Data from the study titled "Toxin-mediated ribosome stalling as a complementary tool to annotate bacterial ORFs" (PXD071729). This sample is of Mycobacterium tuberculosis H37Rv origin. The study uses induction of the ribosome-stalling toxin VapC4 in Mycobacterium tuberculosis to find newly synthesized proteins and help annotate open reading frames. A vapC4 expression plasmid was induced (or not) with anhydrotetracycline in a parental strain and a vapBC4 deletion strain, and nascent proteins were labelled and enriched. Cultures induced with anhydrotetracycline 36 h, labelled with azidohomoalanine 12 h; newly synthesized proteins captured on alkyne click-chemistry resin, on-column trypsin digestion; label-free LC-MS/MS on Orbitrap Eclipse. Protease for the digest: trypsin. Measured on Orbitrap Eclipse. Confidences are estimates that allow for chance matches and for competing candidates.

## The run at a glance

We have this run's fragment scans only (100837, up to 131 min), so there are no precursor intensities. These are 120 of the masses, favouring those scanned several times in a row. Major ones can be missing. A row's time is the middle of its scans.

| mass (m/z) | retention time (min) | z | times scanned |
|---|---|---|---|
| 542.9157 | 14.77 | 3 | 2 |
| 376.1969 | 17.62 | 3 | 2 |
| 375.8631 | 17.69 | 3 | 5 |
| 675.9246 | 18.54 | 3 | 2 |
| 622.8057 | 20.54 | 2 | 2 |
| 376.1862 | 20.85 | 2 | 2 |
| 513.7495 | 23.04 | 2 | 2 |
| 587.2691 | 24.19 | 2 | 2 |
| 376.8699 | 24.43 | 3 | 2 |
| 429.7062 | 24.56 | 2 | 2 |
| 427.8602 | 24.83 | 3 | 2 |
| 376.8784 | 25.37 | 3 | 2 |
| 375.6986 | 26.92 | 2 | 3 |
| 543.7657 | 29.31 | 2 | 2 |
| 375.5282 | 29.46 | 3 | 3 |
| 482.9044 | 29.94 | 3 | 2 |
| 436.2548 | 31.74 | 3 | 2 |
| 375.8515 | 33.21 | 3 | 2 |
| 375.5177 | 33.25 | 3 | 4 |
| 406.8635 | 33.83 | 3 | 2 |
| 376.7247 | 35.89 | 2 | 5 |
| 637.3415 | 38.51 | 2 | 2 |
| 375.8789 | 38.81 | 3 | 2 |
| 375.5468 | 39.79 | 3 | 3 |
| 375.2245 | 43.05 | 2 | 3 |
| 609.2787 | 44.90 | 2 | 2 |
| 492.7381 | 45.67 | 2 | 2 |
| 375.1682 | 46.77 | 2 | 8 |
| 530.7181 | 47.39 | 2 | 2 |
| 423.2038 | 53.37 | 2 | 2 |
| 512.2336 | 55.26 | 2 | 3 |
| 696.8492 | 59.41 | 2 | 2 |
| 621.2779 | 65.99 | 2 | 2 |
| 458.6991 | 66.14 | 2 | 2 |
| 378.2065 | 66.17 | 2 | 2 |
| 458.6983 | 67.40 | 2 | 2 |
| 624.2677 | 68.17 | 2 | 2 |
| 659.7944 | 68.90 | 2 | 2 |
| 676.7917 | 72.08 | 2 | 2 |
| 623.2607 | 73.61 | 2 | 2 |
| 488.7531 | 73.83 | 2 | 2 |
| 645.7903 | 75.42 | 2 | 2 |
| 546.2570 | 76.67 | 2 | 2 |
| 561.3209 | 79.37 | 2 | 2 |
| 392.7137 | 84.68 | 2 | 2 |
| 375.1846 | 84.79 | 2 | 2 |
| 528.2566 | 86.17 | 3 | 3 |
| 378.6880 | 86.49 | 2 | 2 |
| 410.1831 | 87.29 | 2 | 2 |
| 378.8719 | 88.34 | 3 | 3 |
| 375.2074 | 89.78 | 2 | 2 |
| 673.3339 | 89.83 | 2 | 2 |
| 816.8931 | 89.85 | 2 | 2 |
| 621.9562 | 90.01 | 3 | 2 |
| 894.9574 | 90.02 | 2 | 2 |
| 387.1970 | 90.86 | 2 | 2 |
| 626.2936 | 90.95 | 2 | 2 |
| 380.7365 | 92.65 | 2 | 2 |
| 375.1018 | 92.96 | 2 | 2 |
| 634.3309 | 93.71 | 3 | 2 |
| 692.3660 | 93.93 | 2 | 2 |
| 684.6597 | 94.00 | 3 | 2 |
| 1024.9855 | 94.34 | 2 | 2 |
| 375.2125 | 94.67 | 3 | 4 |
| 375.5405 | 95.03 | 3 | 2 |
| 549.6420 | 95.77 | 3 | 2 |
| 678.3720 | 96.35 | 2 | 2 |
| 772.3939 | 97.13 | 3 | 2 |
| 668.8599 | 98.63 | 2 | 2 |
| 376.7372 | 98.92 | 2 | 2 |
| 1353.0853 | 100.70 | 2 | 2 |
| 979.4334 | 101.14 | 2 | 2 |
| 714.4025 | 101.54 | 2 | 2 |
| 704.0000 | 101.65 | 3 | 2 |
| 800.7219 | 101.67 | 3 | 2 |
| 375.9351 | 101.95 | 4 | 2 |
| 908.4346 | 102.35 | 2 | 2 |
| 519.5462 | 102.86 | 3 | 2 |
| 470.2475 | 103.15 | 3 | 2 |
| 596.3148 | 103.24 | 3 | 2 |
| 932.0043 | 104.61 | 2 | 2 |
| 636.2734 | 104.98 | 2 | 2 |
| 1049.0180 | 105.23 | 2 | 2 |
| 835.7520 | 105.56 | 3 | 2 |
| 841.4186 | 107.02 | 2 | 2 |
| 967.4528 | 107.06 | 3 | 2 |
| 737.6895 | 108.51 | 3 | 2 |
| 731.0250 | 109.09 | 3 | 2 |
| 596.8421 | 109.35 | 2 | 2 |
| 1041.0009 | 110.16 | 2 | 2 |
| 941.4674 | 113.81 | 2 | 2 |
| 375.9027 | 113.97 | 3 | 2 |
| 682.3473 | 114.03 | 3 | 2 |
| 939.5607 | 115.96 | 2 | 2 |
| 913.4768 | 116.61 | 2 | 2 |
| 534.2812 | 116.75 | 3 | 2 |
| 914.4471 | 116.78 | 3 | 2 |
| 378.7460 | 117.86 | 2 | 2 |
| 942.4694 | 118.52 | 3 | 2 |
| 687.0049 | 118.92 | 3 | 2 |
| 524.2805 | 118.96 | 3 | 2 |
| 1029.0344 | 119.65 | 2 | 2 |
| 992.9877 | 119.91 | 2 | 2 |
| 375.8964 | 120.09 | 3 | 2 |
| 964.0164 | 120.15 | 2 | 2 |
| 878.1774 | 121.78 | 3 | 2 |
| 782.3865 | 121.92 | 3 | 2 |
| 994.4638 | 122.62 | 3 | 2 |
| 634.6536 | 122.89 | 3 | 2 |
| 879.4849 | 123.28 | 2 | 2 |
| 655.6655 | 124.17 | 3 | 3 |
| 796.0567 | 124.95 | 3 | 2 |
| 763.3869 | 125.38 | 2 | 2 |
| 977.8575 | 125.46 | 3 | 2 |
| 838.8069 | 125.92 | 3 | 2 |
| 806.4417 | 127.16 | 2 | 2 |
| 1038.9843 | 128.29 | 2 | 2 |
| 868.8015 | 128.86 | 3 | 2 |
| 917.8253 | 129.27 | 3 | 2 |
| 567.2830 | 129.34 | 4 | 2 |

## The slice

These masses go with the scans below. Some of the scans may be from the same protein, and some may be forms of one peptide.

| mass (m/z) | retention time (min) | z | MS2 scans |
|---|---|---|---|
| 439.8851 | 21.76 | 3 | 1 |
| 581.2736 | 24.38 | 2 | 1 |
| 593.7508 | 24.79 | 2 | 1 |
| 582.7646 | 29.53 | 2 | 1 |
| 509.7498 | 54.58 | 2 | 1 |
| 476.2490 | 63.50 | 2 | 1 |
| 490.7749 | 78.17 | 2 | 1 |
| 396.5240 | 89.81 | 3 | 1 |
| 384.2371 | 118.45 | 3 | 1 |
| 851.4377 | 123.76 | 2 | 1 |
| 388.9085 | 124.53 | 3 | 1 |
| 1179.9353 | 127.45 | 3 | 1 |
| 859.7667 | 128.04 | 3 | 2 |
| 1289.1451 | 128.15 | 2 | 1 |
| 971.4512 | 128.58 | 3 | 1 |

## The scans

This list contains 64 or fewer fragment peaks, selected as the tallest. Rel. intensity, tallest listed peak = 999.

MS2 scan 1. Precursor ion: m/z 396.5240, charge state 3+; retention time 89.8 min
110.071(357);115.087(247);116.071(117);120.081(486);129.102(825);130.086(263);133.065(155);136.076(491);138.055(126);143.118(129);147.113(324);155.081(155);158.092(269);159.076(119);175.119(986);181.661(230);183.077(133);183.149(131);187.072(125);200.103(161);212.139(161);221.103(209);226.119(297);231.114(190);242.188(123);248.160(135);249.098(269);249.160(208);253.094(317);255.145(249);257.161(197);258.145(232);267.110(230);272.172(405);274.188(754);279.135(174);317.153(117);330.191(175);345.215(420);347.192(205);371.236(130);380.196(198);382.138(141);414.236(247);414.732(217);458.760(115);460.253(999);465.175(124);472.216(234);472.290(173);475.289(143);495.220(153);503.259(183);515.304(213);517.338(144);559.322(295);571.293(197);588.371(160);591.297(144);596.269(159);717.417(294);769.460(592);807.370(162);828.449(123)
Matched peaks: none made
Proposed sequence: unknown

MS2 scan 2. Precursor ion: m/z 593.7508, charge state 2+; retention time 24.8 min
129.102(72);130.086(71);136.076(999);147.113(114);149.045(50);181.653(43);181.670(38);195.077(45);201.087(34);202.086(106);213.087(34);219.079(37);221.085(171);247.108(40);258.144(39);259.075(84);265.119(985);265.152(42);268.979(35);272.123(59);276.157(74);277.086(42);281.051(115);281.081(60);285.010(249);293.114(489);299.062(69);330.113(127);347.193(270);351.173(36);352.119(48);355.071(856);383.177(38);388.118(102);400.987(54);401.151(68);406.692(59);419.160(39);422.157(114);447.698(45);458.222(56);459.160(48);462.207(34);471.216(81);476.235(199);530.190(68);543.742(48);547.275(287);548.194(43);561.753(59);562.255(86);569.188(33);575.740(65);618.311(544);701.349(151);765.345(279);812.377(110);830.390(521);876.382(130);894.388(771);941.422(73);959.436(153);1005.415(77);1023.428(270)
Matched peaks: y(1) +K = 147.113, y(2) +E = 276.157, y(3) +A = 347.193, y(4) +E = 476.235, y(5) +A = 547.275, y(6) +A = 618.311, y(7) +M(+15.99) = 765.345, y(7)++ = 383.177, y(8) +E = 894.388, y(8)++ = 447.698, y(9) +E = 1023.428, b(2) +YE = 293.114, b(3) +E = 422.157, b(4) +M(+15.99) = 569.188, y(1)-H2O = 129.102, y(1)-NH3 = 130.086, y(2)-H2O = 258.144, y(4)-H2O = 458.222, y(7)-CH4SO = 701.349, y(8)-CH4SO = 830.390, y(8)-H2O = 876.382, y(9)-CH4SO = 959.436, y(9)-H2O = 1005.415, a(2) = 265.119, parent-CH4SO++ = 561.753, int AE = 201.087, int M(+15.99)A = 219.079, int EM(+15.99)-H2O = 259.075, int AAE = 272.123, int EM(+15.99) = 277.086, int EM(+15.99)AA = 419.160, imm(Y) = 136.076
Proposed sequence: YEEM(+15.99)AAEAEK - 99%

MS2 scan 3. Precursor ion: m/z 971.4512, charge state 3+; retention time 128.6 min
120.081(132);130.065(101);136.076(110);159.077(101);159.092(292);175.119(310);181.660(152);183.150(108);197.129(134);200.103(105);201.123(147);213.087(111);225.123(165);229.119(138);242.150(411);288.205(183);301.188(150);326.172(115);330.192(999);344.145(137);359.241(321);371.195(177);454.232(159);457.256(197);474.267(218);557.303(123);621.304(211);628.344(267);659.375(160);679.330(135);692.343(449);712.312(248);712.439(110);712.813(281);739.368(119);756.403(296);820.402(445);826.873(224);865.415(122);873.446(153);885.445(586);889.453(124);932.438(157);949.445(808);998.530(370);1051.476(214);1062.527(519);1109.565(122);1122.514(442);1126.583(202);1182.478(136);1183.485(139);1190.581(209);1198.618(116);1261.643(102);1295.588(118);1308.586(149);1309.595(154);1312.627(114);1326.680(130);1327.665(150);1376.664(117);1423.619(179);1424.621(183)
Matched peaks: y(1) +R = 175.119, y(2) +L = 288.205, y(3) +A = 359.241, y(4) +D = 474.267, y(5) +M(+15.99) = 621.304, y(6) +A = 692.343, y(7) +Q = 820.402, y(8) +E = 949.445, y(9) +L = 1062.527, y(10) +Q = 1190.581, y(11) +A = 1261.643, y(12) +D = 1376.664, b(2) +LQ = 242.150, b(3) +E = 371.195, b(7) = 865.415, b(9) +AD = 1051.476, b(10) +A = 1122.514, b(11) +W = 1308.586, b(12) +D = 1423.619, b(12)++ = 712.312, y(5)-CH4SO = 557.303, y(6)-CH4SO = 628.344, y(7)-CH4SO = 756.403, y(8)-CH4SO = 885.445, y(9)-CH4SO = 998.530, y(10)-CH4SO = 1126.583, b(2)-NH3 = 225.123, int AQ = 200.103, int LD-CO = 201.123, int LD = 229.119, int DLD = 344.145, imm(W) = 159.092, b(12)++ isotope = 712.813, b(11) isotope = 1309.595, b(12) isotope = 1424.621
Proposed sequence: LQEELDHADAWDLDAQLEQAM(+15.99)DALR - 99%

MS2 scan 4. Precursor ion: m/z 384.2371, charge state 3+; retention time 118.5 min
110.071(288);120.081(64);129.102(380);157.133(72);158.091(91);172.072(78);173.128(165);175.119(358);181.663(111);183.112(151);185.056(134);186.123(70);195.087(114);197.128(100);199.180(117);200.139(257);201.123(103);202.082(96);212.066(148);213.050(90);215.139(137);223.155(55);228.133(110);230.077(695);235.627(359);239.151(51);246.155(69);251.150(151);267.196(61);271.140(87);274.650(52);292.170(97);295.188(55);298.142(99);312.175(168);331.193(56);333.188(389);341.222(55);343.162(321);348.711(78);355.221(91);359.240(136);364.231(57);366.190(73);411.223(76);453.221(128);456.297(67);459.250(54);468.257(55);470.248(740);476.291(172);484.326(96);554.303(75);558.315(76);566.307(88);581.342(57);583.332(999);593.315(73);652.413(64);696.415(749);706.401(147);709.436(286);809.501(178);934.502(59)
Matched peaks: y(1) +R = 175.119, y(5) = 583.332, y(5)++ = 292.170, y(1)-NH3 = 158.091, y(5)-NH3 = 566.307, a(2) = 199.180, imm(H) = 110.071
Proposed sequence: LLILDVAHTR - 45% / LLIDLVAHTR - 15% / other - 40%
Likely co-fragmented peptide: IDNLLLHGTR, 3+, precursor 384.56. Ions: y(3) = 333.188, b(3) = 343.162, y(4) = 470.248, y(6) = 696.415, y(7) = 809.501

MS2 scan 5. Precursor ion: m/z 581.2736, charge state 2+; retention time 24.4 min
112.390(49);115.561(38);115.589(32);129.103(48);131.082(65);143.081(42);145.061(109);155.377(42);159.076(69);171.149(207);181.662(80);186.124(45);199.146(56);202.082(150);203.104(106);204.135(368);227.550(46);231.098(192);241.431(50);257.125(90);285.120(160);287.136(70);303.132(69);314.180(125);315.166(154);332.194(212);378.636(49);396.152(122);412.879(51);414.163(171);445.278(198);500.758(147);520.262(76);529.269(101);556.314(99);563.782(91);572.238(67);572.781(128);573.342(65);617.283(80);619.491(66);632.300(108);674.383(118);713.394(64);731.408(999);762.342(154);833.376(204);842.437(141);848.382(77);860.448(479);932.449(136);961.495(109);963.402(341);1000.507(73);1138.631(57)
Matched peaks: y(6) = 632.300, y(8) +TD = 848.382, y(9) +D = 963.402, b(2) +VV = 199.146, a(2) = 171.149
Proposed sequence: VVDTDGSEPSR - 65% / other - 35%

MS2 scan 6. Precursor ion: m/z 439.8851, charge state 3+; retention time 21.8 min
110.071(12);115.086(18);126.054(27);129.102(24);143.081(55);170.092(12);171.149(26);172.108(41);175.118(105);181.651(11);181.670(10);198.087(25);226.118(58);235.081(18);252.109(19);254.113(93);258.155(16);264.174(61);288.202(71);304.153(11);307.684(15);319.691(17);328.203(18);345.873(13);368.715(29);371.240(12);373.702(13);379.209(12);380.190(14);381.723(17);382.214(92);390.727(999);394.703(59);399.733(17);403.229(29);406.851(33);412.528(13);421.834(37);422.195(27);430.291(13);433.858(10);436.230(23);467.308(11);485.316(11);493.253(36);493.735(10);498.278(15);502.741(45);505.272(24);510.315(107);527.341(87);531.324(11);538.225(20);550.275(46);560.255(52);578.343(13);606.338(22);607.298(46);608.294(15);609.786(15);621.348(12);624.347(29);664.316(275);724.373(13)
Matched peaks: y(1) +R = 175.118, y(4)++ +PSR = 258.155, y(7)++ +GSE = 394.703, y(9)++ +TD = 502.741, y(10)++ +D = 560.255, y(11)++ +V = 609.786, y(4)-NH3 = 498.278, y(9)-H2O++ = 493.735, a(2) = 171.149
Proposed sequence: VVDTDGSEPSRR - 90%

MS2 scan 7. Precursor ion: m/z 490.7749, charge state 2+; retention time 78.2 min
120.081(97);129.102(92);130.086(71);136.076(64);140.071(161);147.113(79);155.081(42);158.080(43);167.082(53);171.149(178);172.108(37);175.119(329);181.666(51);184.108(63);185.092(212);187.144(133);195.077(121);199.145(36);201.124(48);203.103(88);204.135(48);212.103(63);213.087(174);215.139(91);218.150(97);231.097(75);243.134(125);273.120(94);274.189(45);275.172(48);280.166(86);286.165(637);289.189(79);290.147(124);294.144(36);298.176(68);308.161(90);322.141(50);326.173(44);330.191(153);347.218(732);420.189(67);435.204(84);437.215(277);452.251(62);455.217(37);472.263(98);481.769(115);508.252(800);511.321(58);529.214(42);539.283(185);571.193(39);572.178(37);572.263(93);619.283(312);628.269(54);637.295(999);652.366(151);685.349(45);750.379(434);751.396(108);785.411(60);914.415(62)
Matched peaks: y(1) +K = 147.113, y(2) +A = 218.150, y(3) +A = 289.189, y(4) +Y = 452.251, y(5) +S = 539.283, y(6) +L = 652.366, y(1)-H2O = 129.102, y(1)-NH3 = 130.086, y(2)-NH3 = 201.124, b(2)-H2O = 212.103, b(2)-NH3 = 213.087, parent-H2O++ = 481.769, imm(Y) = 136.076
Proposed sequence: QTVLSYAAK - 90%
Likely co-fragmented peptide: ETIEAFDR, 2+, precursor 490.74. Ions: y(1) = 175.119, b(2) = 231.097, y(2) = 290.147, y(3) = 437.215, y(4) = 508.252, y(5) = 637.295, y(6) = 750.379

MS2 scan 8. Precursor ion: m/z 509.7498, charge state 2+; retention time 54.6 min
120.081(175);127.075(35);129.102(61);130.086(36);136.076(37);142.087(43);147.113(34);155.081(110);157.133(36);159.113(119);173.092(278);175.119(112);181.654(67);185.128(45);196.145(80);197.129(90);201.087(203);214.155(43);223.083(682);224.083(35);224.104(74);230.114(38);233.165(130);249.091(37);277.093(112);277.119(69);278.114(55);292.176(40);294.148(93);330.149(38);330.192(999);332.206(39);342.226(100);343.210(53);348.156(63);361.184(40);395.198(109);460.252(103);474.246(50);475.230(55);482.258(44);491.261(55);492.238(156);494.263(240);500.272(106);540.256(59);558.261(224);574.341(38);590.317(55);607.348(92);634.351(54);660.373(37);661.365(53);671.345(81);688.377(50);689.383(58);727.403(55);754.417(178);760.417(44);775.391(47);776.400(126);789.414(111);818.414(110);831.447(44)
Matched peaks: y(1) +K = 147.113, y(2) +M(+15.99) = 294.148, y(3) +T = 395.198, y(4) +Y = 558.261, y(5) +I = 671.345, y(6) +F = 818.414, b(2) +AE = 201.087, b(3) +F = 348.156, y(1)-H2O = 129.102, y(1)-NH3 = 130.086, y(2)-NH3 = 277.119, y(4)-CH4SO = 494.263, y(5)-CH4SO = 607.348, y(6)-CH4SO = 754.417, b(3)-H2O = 330.149, a(2) = 173.092, imm(F) = 120.081, imm(Y) = 136.076
Proposed sequence: AEFIYTM(+15.99)K - 99%
Likely co-fragmented peptide: QLDSIVGER, 2+, precursor 508.77. Ions: y(1) = 175.119, y(3) = 361.184, y(4) = 460.252, y(6) = 660.373, y(7) = 775.391

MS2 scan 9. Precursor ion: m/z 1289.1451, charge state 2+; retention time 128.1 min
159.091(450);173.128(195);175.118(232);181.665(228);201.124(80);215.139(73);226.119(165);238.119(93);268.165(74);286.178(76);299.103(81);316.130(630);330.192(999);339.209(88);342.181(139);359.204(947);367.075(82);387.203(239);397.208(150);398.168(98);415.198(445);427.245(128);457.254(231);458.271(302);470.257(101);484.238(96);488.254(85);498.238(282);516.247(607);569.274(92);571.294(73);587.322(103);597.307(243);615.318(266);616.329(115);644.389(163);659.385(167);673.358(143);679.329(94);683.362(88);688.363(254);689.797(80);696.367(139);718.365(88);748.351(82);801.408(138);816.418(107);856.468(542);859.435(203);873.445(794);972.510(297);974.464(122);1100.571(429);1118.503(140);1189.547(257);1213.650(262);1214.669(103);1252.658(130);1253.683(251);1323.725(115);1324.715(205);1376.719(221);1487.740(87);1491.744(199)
Matched peaks: y(1) +R = 175.118, y(3) +PS = 359.204, y(4) +V = 458.271, y(5) +E = 587.322, y(6) +T = 688.363, y(7) +Q = 816.418, y(8) +G = 873.445, y(9) +V = 972.510, y(10) +Q = 1100.571, y(11) +I = 1213.650, y(12) +Y = 1376.719, y(13) +D = 1491.744, b(2) +TV = 201.124, b(3) +W = 387.203, b(4) +E = 516.247, b(5) +V = 615.318, b(7) +VS = 801.408, y(3)-NH3 = 342.181, b(4)-H2O = 498.238, b(5)-H2O = 597.307, b(6)-H2O = 696.367, a(2) = 173.128, a(4) = 488.254, int VVS-H2O = 268.165, int VVS = 286.178, int WE = 316.130, int VWE = 415.198, imm(W) = 159.091
Proposed sequence: TVWEVVSDGLDYIQVGQTEVPSR - 99%

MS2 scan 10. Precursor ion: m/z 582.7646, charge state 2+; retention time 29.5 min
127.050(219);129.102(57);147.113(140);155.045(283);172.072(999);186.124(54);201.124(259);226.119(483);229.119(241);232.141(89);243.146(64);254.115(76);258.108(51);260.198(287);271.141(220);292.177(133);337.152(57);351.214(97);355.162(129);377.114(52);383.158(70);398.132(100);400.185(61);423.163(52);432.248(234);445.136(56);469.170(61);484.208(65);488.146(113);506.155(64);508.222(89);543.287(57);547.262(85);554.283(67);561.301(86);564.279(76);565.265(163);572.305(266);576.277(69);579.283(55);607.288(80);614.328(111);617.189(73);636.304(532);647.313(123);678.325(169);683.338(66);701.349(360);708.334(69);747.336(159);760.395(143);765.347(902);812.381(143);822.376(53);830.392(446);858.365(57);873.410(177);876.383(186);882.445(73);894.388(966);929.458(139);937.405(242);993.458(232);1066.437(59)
Matched peaks: y(1) +K = 147.113, y(2) +I = 260.198, y(4) +GD = 432.248, y(5) +M(+15.99) = 579.283, y(6) +G = 636.304, y(7) +E = 765.347, y(8) +E = 894.388, y(9) +V = 993.458, b(2) +GN = 172.072, b(3) +V = 271.141, b(4) +E = 400.185, y(1)-H2O = 129.102, y(6)-CH4SO = 572.305, y(7)-CH4SO = 701.349, y(7)-H2O = 747.336, y(8)-CH4SO = 830.392, y(8)-H2O = 876.383, y(9)-CH4SO = 929.458, b(2)-NH3 = 155.045, b(3)-NH3 = 254.115, b(4)-NH3 = 383.158, a(3) = 243.146, int VE-CO = 201.124, int VE = 229.119, int GM(+15.99)GD = 377.114
Proposed sequence: GNVEEGM(+15.99)GDIK - 99%

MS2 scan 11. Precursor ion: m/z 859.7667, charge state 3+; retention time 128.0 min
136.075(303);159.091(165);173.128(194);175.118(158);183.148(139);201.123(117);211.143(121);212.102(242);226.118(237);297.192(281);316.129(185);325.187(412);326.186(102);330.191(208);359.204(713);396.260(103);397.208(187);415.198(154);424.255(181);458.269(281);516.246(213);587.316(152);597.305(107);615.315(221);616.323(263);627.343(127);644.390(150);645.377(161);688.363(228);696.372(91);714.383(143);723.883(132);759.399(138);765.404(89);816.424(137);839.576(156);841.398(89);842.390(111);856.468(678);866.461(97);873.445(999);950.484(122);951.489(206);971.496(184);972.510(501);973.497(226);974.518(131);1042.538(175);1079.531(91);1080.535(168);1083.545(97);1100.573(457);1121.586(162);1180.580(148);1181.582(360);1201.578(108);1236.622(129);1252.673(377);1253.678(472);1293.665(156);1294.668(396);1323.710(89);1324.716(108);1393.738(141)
Same neutral mass as scan 9, at another charge and at about the same time. Recurring here: scan 9's y(3), y(4), y(5), y(6), y(7), y(8), y(9) and y(10).
Matched peaks: y(1) +R = 175.118, y(3) +PS = 359.204, y(4) +V = 458.269, y(5) +E = 587.316, y(6) +T = 688.363, y(7) +Q = 816.424, y(8) +G = 873.445, y(9) +V = 972.510, y(10) +Q = 1100.573, b(2) +TV = 201.123, b(4) +WE = 516.246, b(5) +V = 615.315, b(6) +V = 714.383, b(11) = 1201.578, y(10)-NH3 = 1083.545, y(21)-NH3++ = 1180.580, b(5)-H2O = 597.305, b(6)-H2O = 696.372, a(2) = 173.128, int WE = 316.129, int VWE = 415.198, imm(Y) = 136.075, imm(W) = 159.091
Proposed sequence: TVWEVVSDGLDYIQVGQTEVPSR - 99%
Likely co-fragmented peptide: ATAITPGLESPTIAPLADPDWVAIR, 3+, precursor 859.13. Ions: y(5) = 644.390, y(7) = 856.468, y(8) = 971.496, y(9) = 1042.538, b(13) = 1252.673, b(14) = 1323.710

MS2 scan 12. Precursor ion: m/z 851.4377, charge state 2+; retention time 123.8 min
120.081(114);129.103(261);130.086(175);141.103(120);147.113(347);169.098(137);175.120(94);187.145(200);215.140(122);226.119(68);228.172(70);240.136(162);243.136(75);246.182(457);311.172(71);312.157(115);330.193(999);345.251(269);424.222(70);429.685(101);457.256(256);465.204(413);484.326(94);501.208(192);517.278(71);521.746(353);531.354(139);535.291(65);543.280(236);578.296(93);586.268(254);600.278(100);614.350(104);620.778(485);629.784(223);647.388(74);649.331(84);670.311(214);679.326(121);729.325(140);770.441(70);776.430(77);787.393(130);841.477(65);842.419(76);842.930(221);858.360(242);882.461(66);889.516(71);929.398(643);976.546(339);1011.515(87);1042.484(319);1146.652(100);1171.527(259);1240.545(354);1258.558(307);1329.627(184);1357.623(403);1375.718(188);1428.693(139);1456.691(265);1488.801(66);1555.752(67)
Matched peaks: y(1) +K = 147.113, y(2) +V = 246.182, y(3) +V = 345.251, y(5) +SV = 531.354, b(4) = 501.208, b(5) +V = 600.278, b(6) +E = 729.325, b(7) +E = 858.360, b(7)++ = 429.685, b(8) +A = 929.398, b(8)++ = 465.204, b(9) +L = 1042.484, b(9)++ = 521.746, b(10) +E = 1171.527, b(10)++ = 586.268, b(11) +S = 1258.558, b(11)++ = 629.784, b(12) +V = 1357.623, b(12)++ = 679.326, b(13) +V = 1456.691, b(14) +V = 1555.752, y(1)-H2O = 129.103, y(1)-NH3 = 130.086, y(2)-H2O = 228.172, b(11)-H2O = 1240.545, b(11)-H2O++ = 620.778, b(12)-H2O++ = 670.311, a(12) = 1329.627, parent-NH3++ = 842.930, int LE-CO = 215.140, int LE = 243.136
Proposed sequence: NRDDVEEALESVVVK - 99%

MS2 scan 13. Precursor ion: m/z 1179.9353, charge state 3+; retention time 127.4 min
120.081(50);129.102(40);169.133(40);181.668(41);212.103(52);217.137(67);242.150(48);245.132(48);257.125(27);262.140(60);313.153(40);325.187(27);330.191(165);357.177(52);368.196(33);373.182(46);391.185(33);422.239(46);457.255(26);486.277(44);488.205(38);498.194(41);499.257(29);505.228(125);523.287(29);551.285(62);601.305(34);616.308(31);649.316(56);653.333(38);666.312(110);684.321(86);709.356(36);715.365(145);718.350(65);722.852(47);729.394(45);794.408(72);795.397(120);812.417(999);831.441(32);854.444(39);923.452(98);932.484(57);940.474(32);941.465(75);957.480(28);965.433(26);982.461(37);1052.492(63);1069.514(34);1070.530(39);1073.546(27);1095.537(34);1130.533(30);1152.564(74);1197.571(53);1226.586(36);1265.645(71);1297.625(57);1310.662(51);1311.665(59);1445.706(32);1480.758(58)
Matched peaks: y(2) +DK = 262.140, y(3) +E = 391.185, y(4) +N = 505.228, y(6) +PL = 715.365, y(7) +P = 812.417, y(8) +E = 941.465, y(9) +Q = 1069.514, y(10) +Q = 1197.571, y(11) +L = 1310.662, y(13) +GI = 1480.758, b(2) +IM = 245.132, b(5) +AGL = 486.277, b(6) +D = 601.305, b(7) +K = 729.394, b(12) = 1226.586, b(13) +A = 1297.625, b(13)++ = 649.316, b(14)++ +F = 722.852, y(1)-H2O = 129.102, y(4)-NH3 = 488.205, y(7)-H2O = 794.408, y(7)-NH3 = 795.397, y(9)-NH3 = 1052.492, a(2) = 217.137, int PN = 212.103, int LQ = 242.150, int QQ = 257.125, int PLN = 325.187, int LNE = 357.177, int PPLN = 422.239, int PNNGD = 498.194, int PPLNE = 551.285, int PPLNED = 666.312, imm(F) = 120.081, y(11) isotope = 1311.665
Proposed sequence: IMAGLDKPNNGDAFLATGATVGILQQEPPLNEDK - 99%
Likely co-fragmented peptide: DVPAAQAVDNILGYTIGNDVSAR, 2+, precursor 1180.10. Ions: y(7) = 718.350, y(9) = 932.484, y(11) = 1152.564, y(12) = 1265.645

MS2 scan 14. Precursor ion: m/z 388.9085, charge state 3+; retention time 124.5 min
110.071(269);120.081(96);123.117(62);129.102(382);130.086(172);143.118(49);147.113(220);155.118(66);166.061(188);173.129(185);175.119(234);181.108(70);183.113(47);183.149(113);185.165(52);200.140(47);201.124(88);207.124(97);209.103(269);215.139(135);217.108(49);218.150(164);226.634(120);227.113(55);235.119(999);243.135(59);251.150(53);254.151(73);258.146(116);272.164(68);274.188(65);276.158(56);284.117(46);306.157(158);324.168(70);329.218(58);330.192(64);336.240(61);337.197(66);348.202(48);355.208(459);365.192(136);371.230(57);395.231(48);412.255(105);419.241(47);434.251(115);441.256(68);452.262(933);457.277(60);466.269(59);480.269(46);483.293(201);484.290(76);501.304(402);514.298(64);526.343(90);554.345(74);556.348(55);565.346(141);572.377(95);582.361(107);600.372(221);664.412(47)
Matched peaks: y(1) +K = 147.113, y(2) +A = 218.150, y(3) +H = 355.208, y(4) +P = 452.262, y(4)++ = 226.634, y(5) +L = 565.346, y(6) +V = 664.412, b(3) +KTV = 329.218, b(5) +TA = 501.304, b(6) +V = 600.372, y(1)-H2O = 129.102, y(1)-NH3 = 130.086, y(2)-H2O = 200.140, y(2)-NH3 = 201.124, y(3)-H2O = 337.197, y(4)-H2O = 434.251, b(4)-H2O = 412.255, b(4)-NH3++ = 207.124, b(5)-H2O = 483.293, b(6)-H2O = 582.361, a(6) = 572.377, int HA-CO = 181.108, int HA = 209.103, int PH = 235.119, int PHA = 306.157, int LPH = 348.202, int VTAV = 371.230, int LPHA = 419.241, imm(H) = 110.071
Proposed sequence: KTVTAVLPHAK - 99%

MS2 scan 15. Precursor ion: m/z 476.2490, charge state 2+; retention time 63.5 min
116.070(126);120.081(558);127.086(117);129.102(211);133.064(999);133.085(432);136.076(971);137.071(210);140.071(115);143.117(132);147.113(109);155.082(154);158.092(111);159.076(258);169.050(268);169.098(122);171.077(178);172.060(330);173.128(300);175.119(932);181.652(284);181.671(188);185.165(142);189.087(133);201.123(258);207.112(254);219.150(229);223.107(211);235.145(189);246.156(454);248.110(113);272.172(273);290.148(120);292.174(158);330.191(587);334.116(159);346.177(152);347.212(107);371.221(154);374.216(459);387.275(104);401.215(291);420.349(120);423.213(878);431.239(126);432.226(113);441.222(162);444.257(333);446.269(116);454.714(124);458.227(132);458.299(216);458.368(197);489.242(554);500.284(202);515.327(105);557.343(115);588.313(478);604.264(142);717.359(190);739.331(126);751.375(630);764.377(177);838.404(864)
Matched peaks: y(1) +R = 175.119, y(2) +A = 246.156, y(3) +Q = 374.216, y(4) +D = 489.242, y(5) +V = 588.313, y(6) +Y = 751.375, y(7) +S = 838.404, b(2) +LS = 201.123, y(1)-NH3 = 158.092, b(3)-H2O = 346.177, a(2) = 173.128, imm(Y) = 136.076
Proposed sequence: LSYVDQAR - 99%

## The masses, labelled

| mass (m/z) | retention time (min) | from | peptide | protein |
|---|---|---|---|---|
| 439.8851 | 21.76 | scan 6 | VVDTDGSEPSRR | Methyltransferase domain-containing protein (O05796) |
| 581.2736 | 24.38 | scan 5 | VVDTDGSEPSR (uncertain) | Methyltransferase domain-containing protein (O05796), if the peptide is right |
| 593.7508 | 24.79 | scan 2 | YEEM(+15.99)AAEAEK | ettA |
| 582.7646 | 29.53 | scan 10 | GNVEEGM(+15.99)GDIK | ettA |
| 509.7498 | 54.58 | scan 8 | AEFIYTM(+15.99)K | ettA |
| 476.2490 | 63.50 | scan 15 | LSYVDQAR | ettA |
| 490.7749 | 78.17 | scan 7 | QTVLSYAAK | Rv2951c (or a close relative) |
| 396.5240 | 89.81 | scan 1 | no label | - |
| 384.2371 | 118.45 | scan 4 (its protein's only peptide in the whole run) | LLILDVAHTR (only a guess) | PadR family transcriptional regulator (Q7D8P4), if the peptide is right (rests on one peptide) |
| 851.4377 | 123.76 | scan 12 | NRDDVEEALESVVVK | Rv2951c (or a close relative) |
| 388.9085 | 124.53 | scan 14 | KTVTAVLPHAK | Rv2951c (or a close relative) |
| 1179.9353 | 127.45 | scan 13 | IMAGLDKPNNGDAFLATGATVGILQQEPPLNEDK | ettA |
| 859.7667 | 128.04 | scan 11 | TVWEVVSDGLDYIQVGQTEVPSR | ettA |
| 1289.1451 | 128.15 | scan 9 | TVWEVVSDGLDYIQVGQTEVPSR | ettA |
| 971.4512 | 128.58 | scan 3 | LQEELDHADAWDLDAQLEQAM(+15.99)DALR | ettA |

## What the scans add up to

- Scans 2, 3, 8, 9, 10, 11, 13 and 15: 7 peptides of Energy-dependent translational throttle protein EttA (ettA, P9WQK3). These scans cover residues 2-9, 50-83, 87-97, 125-149, 291-300, 386-393 and 401-423 of its 558 residues.
- Scans 7, 12 and 14: 3 peptides of Phthiodiolone/phenolphthiodiolone dimycocerosates ketoreductase (Rv2951c, P9WIB7). These scans cover residues 256-270, 308-316 and 363-373 of its 381 residues. Each could also come from a close relative.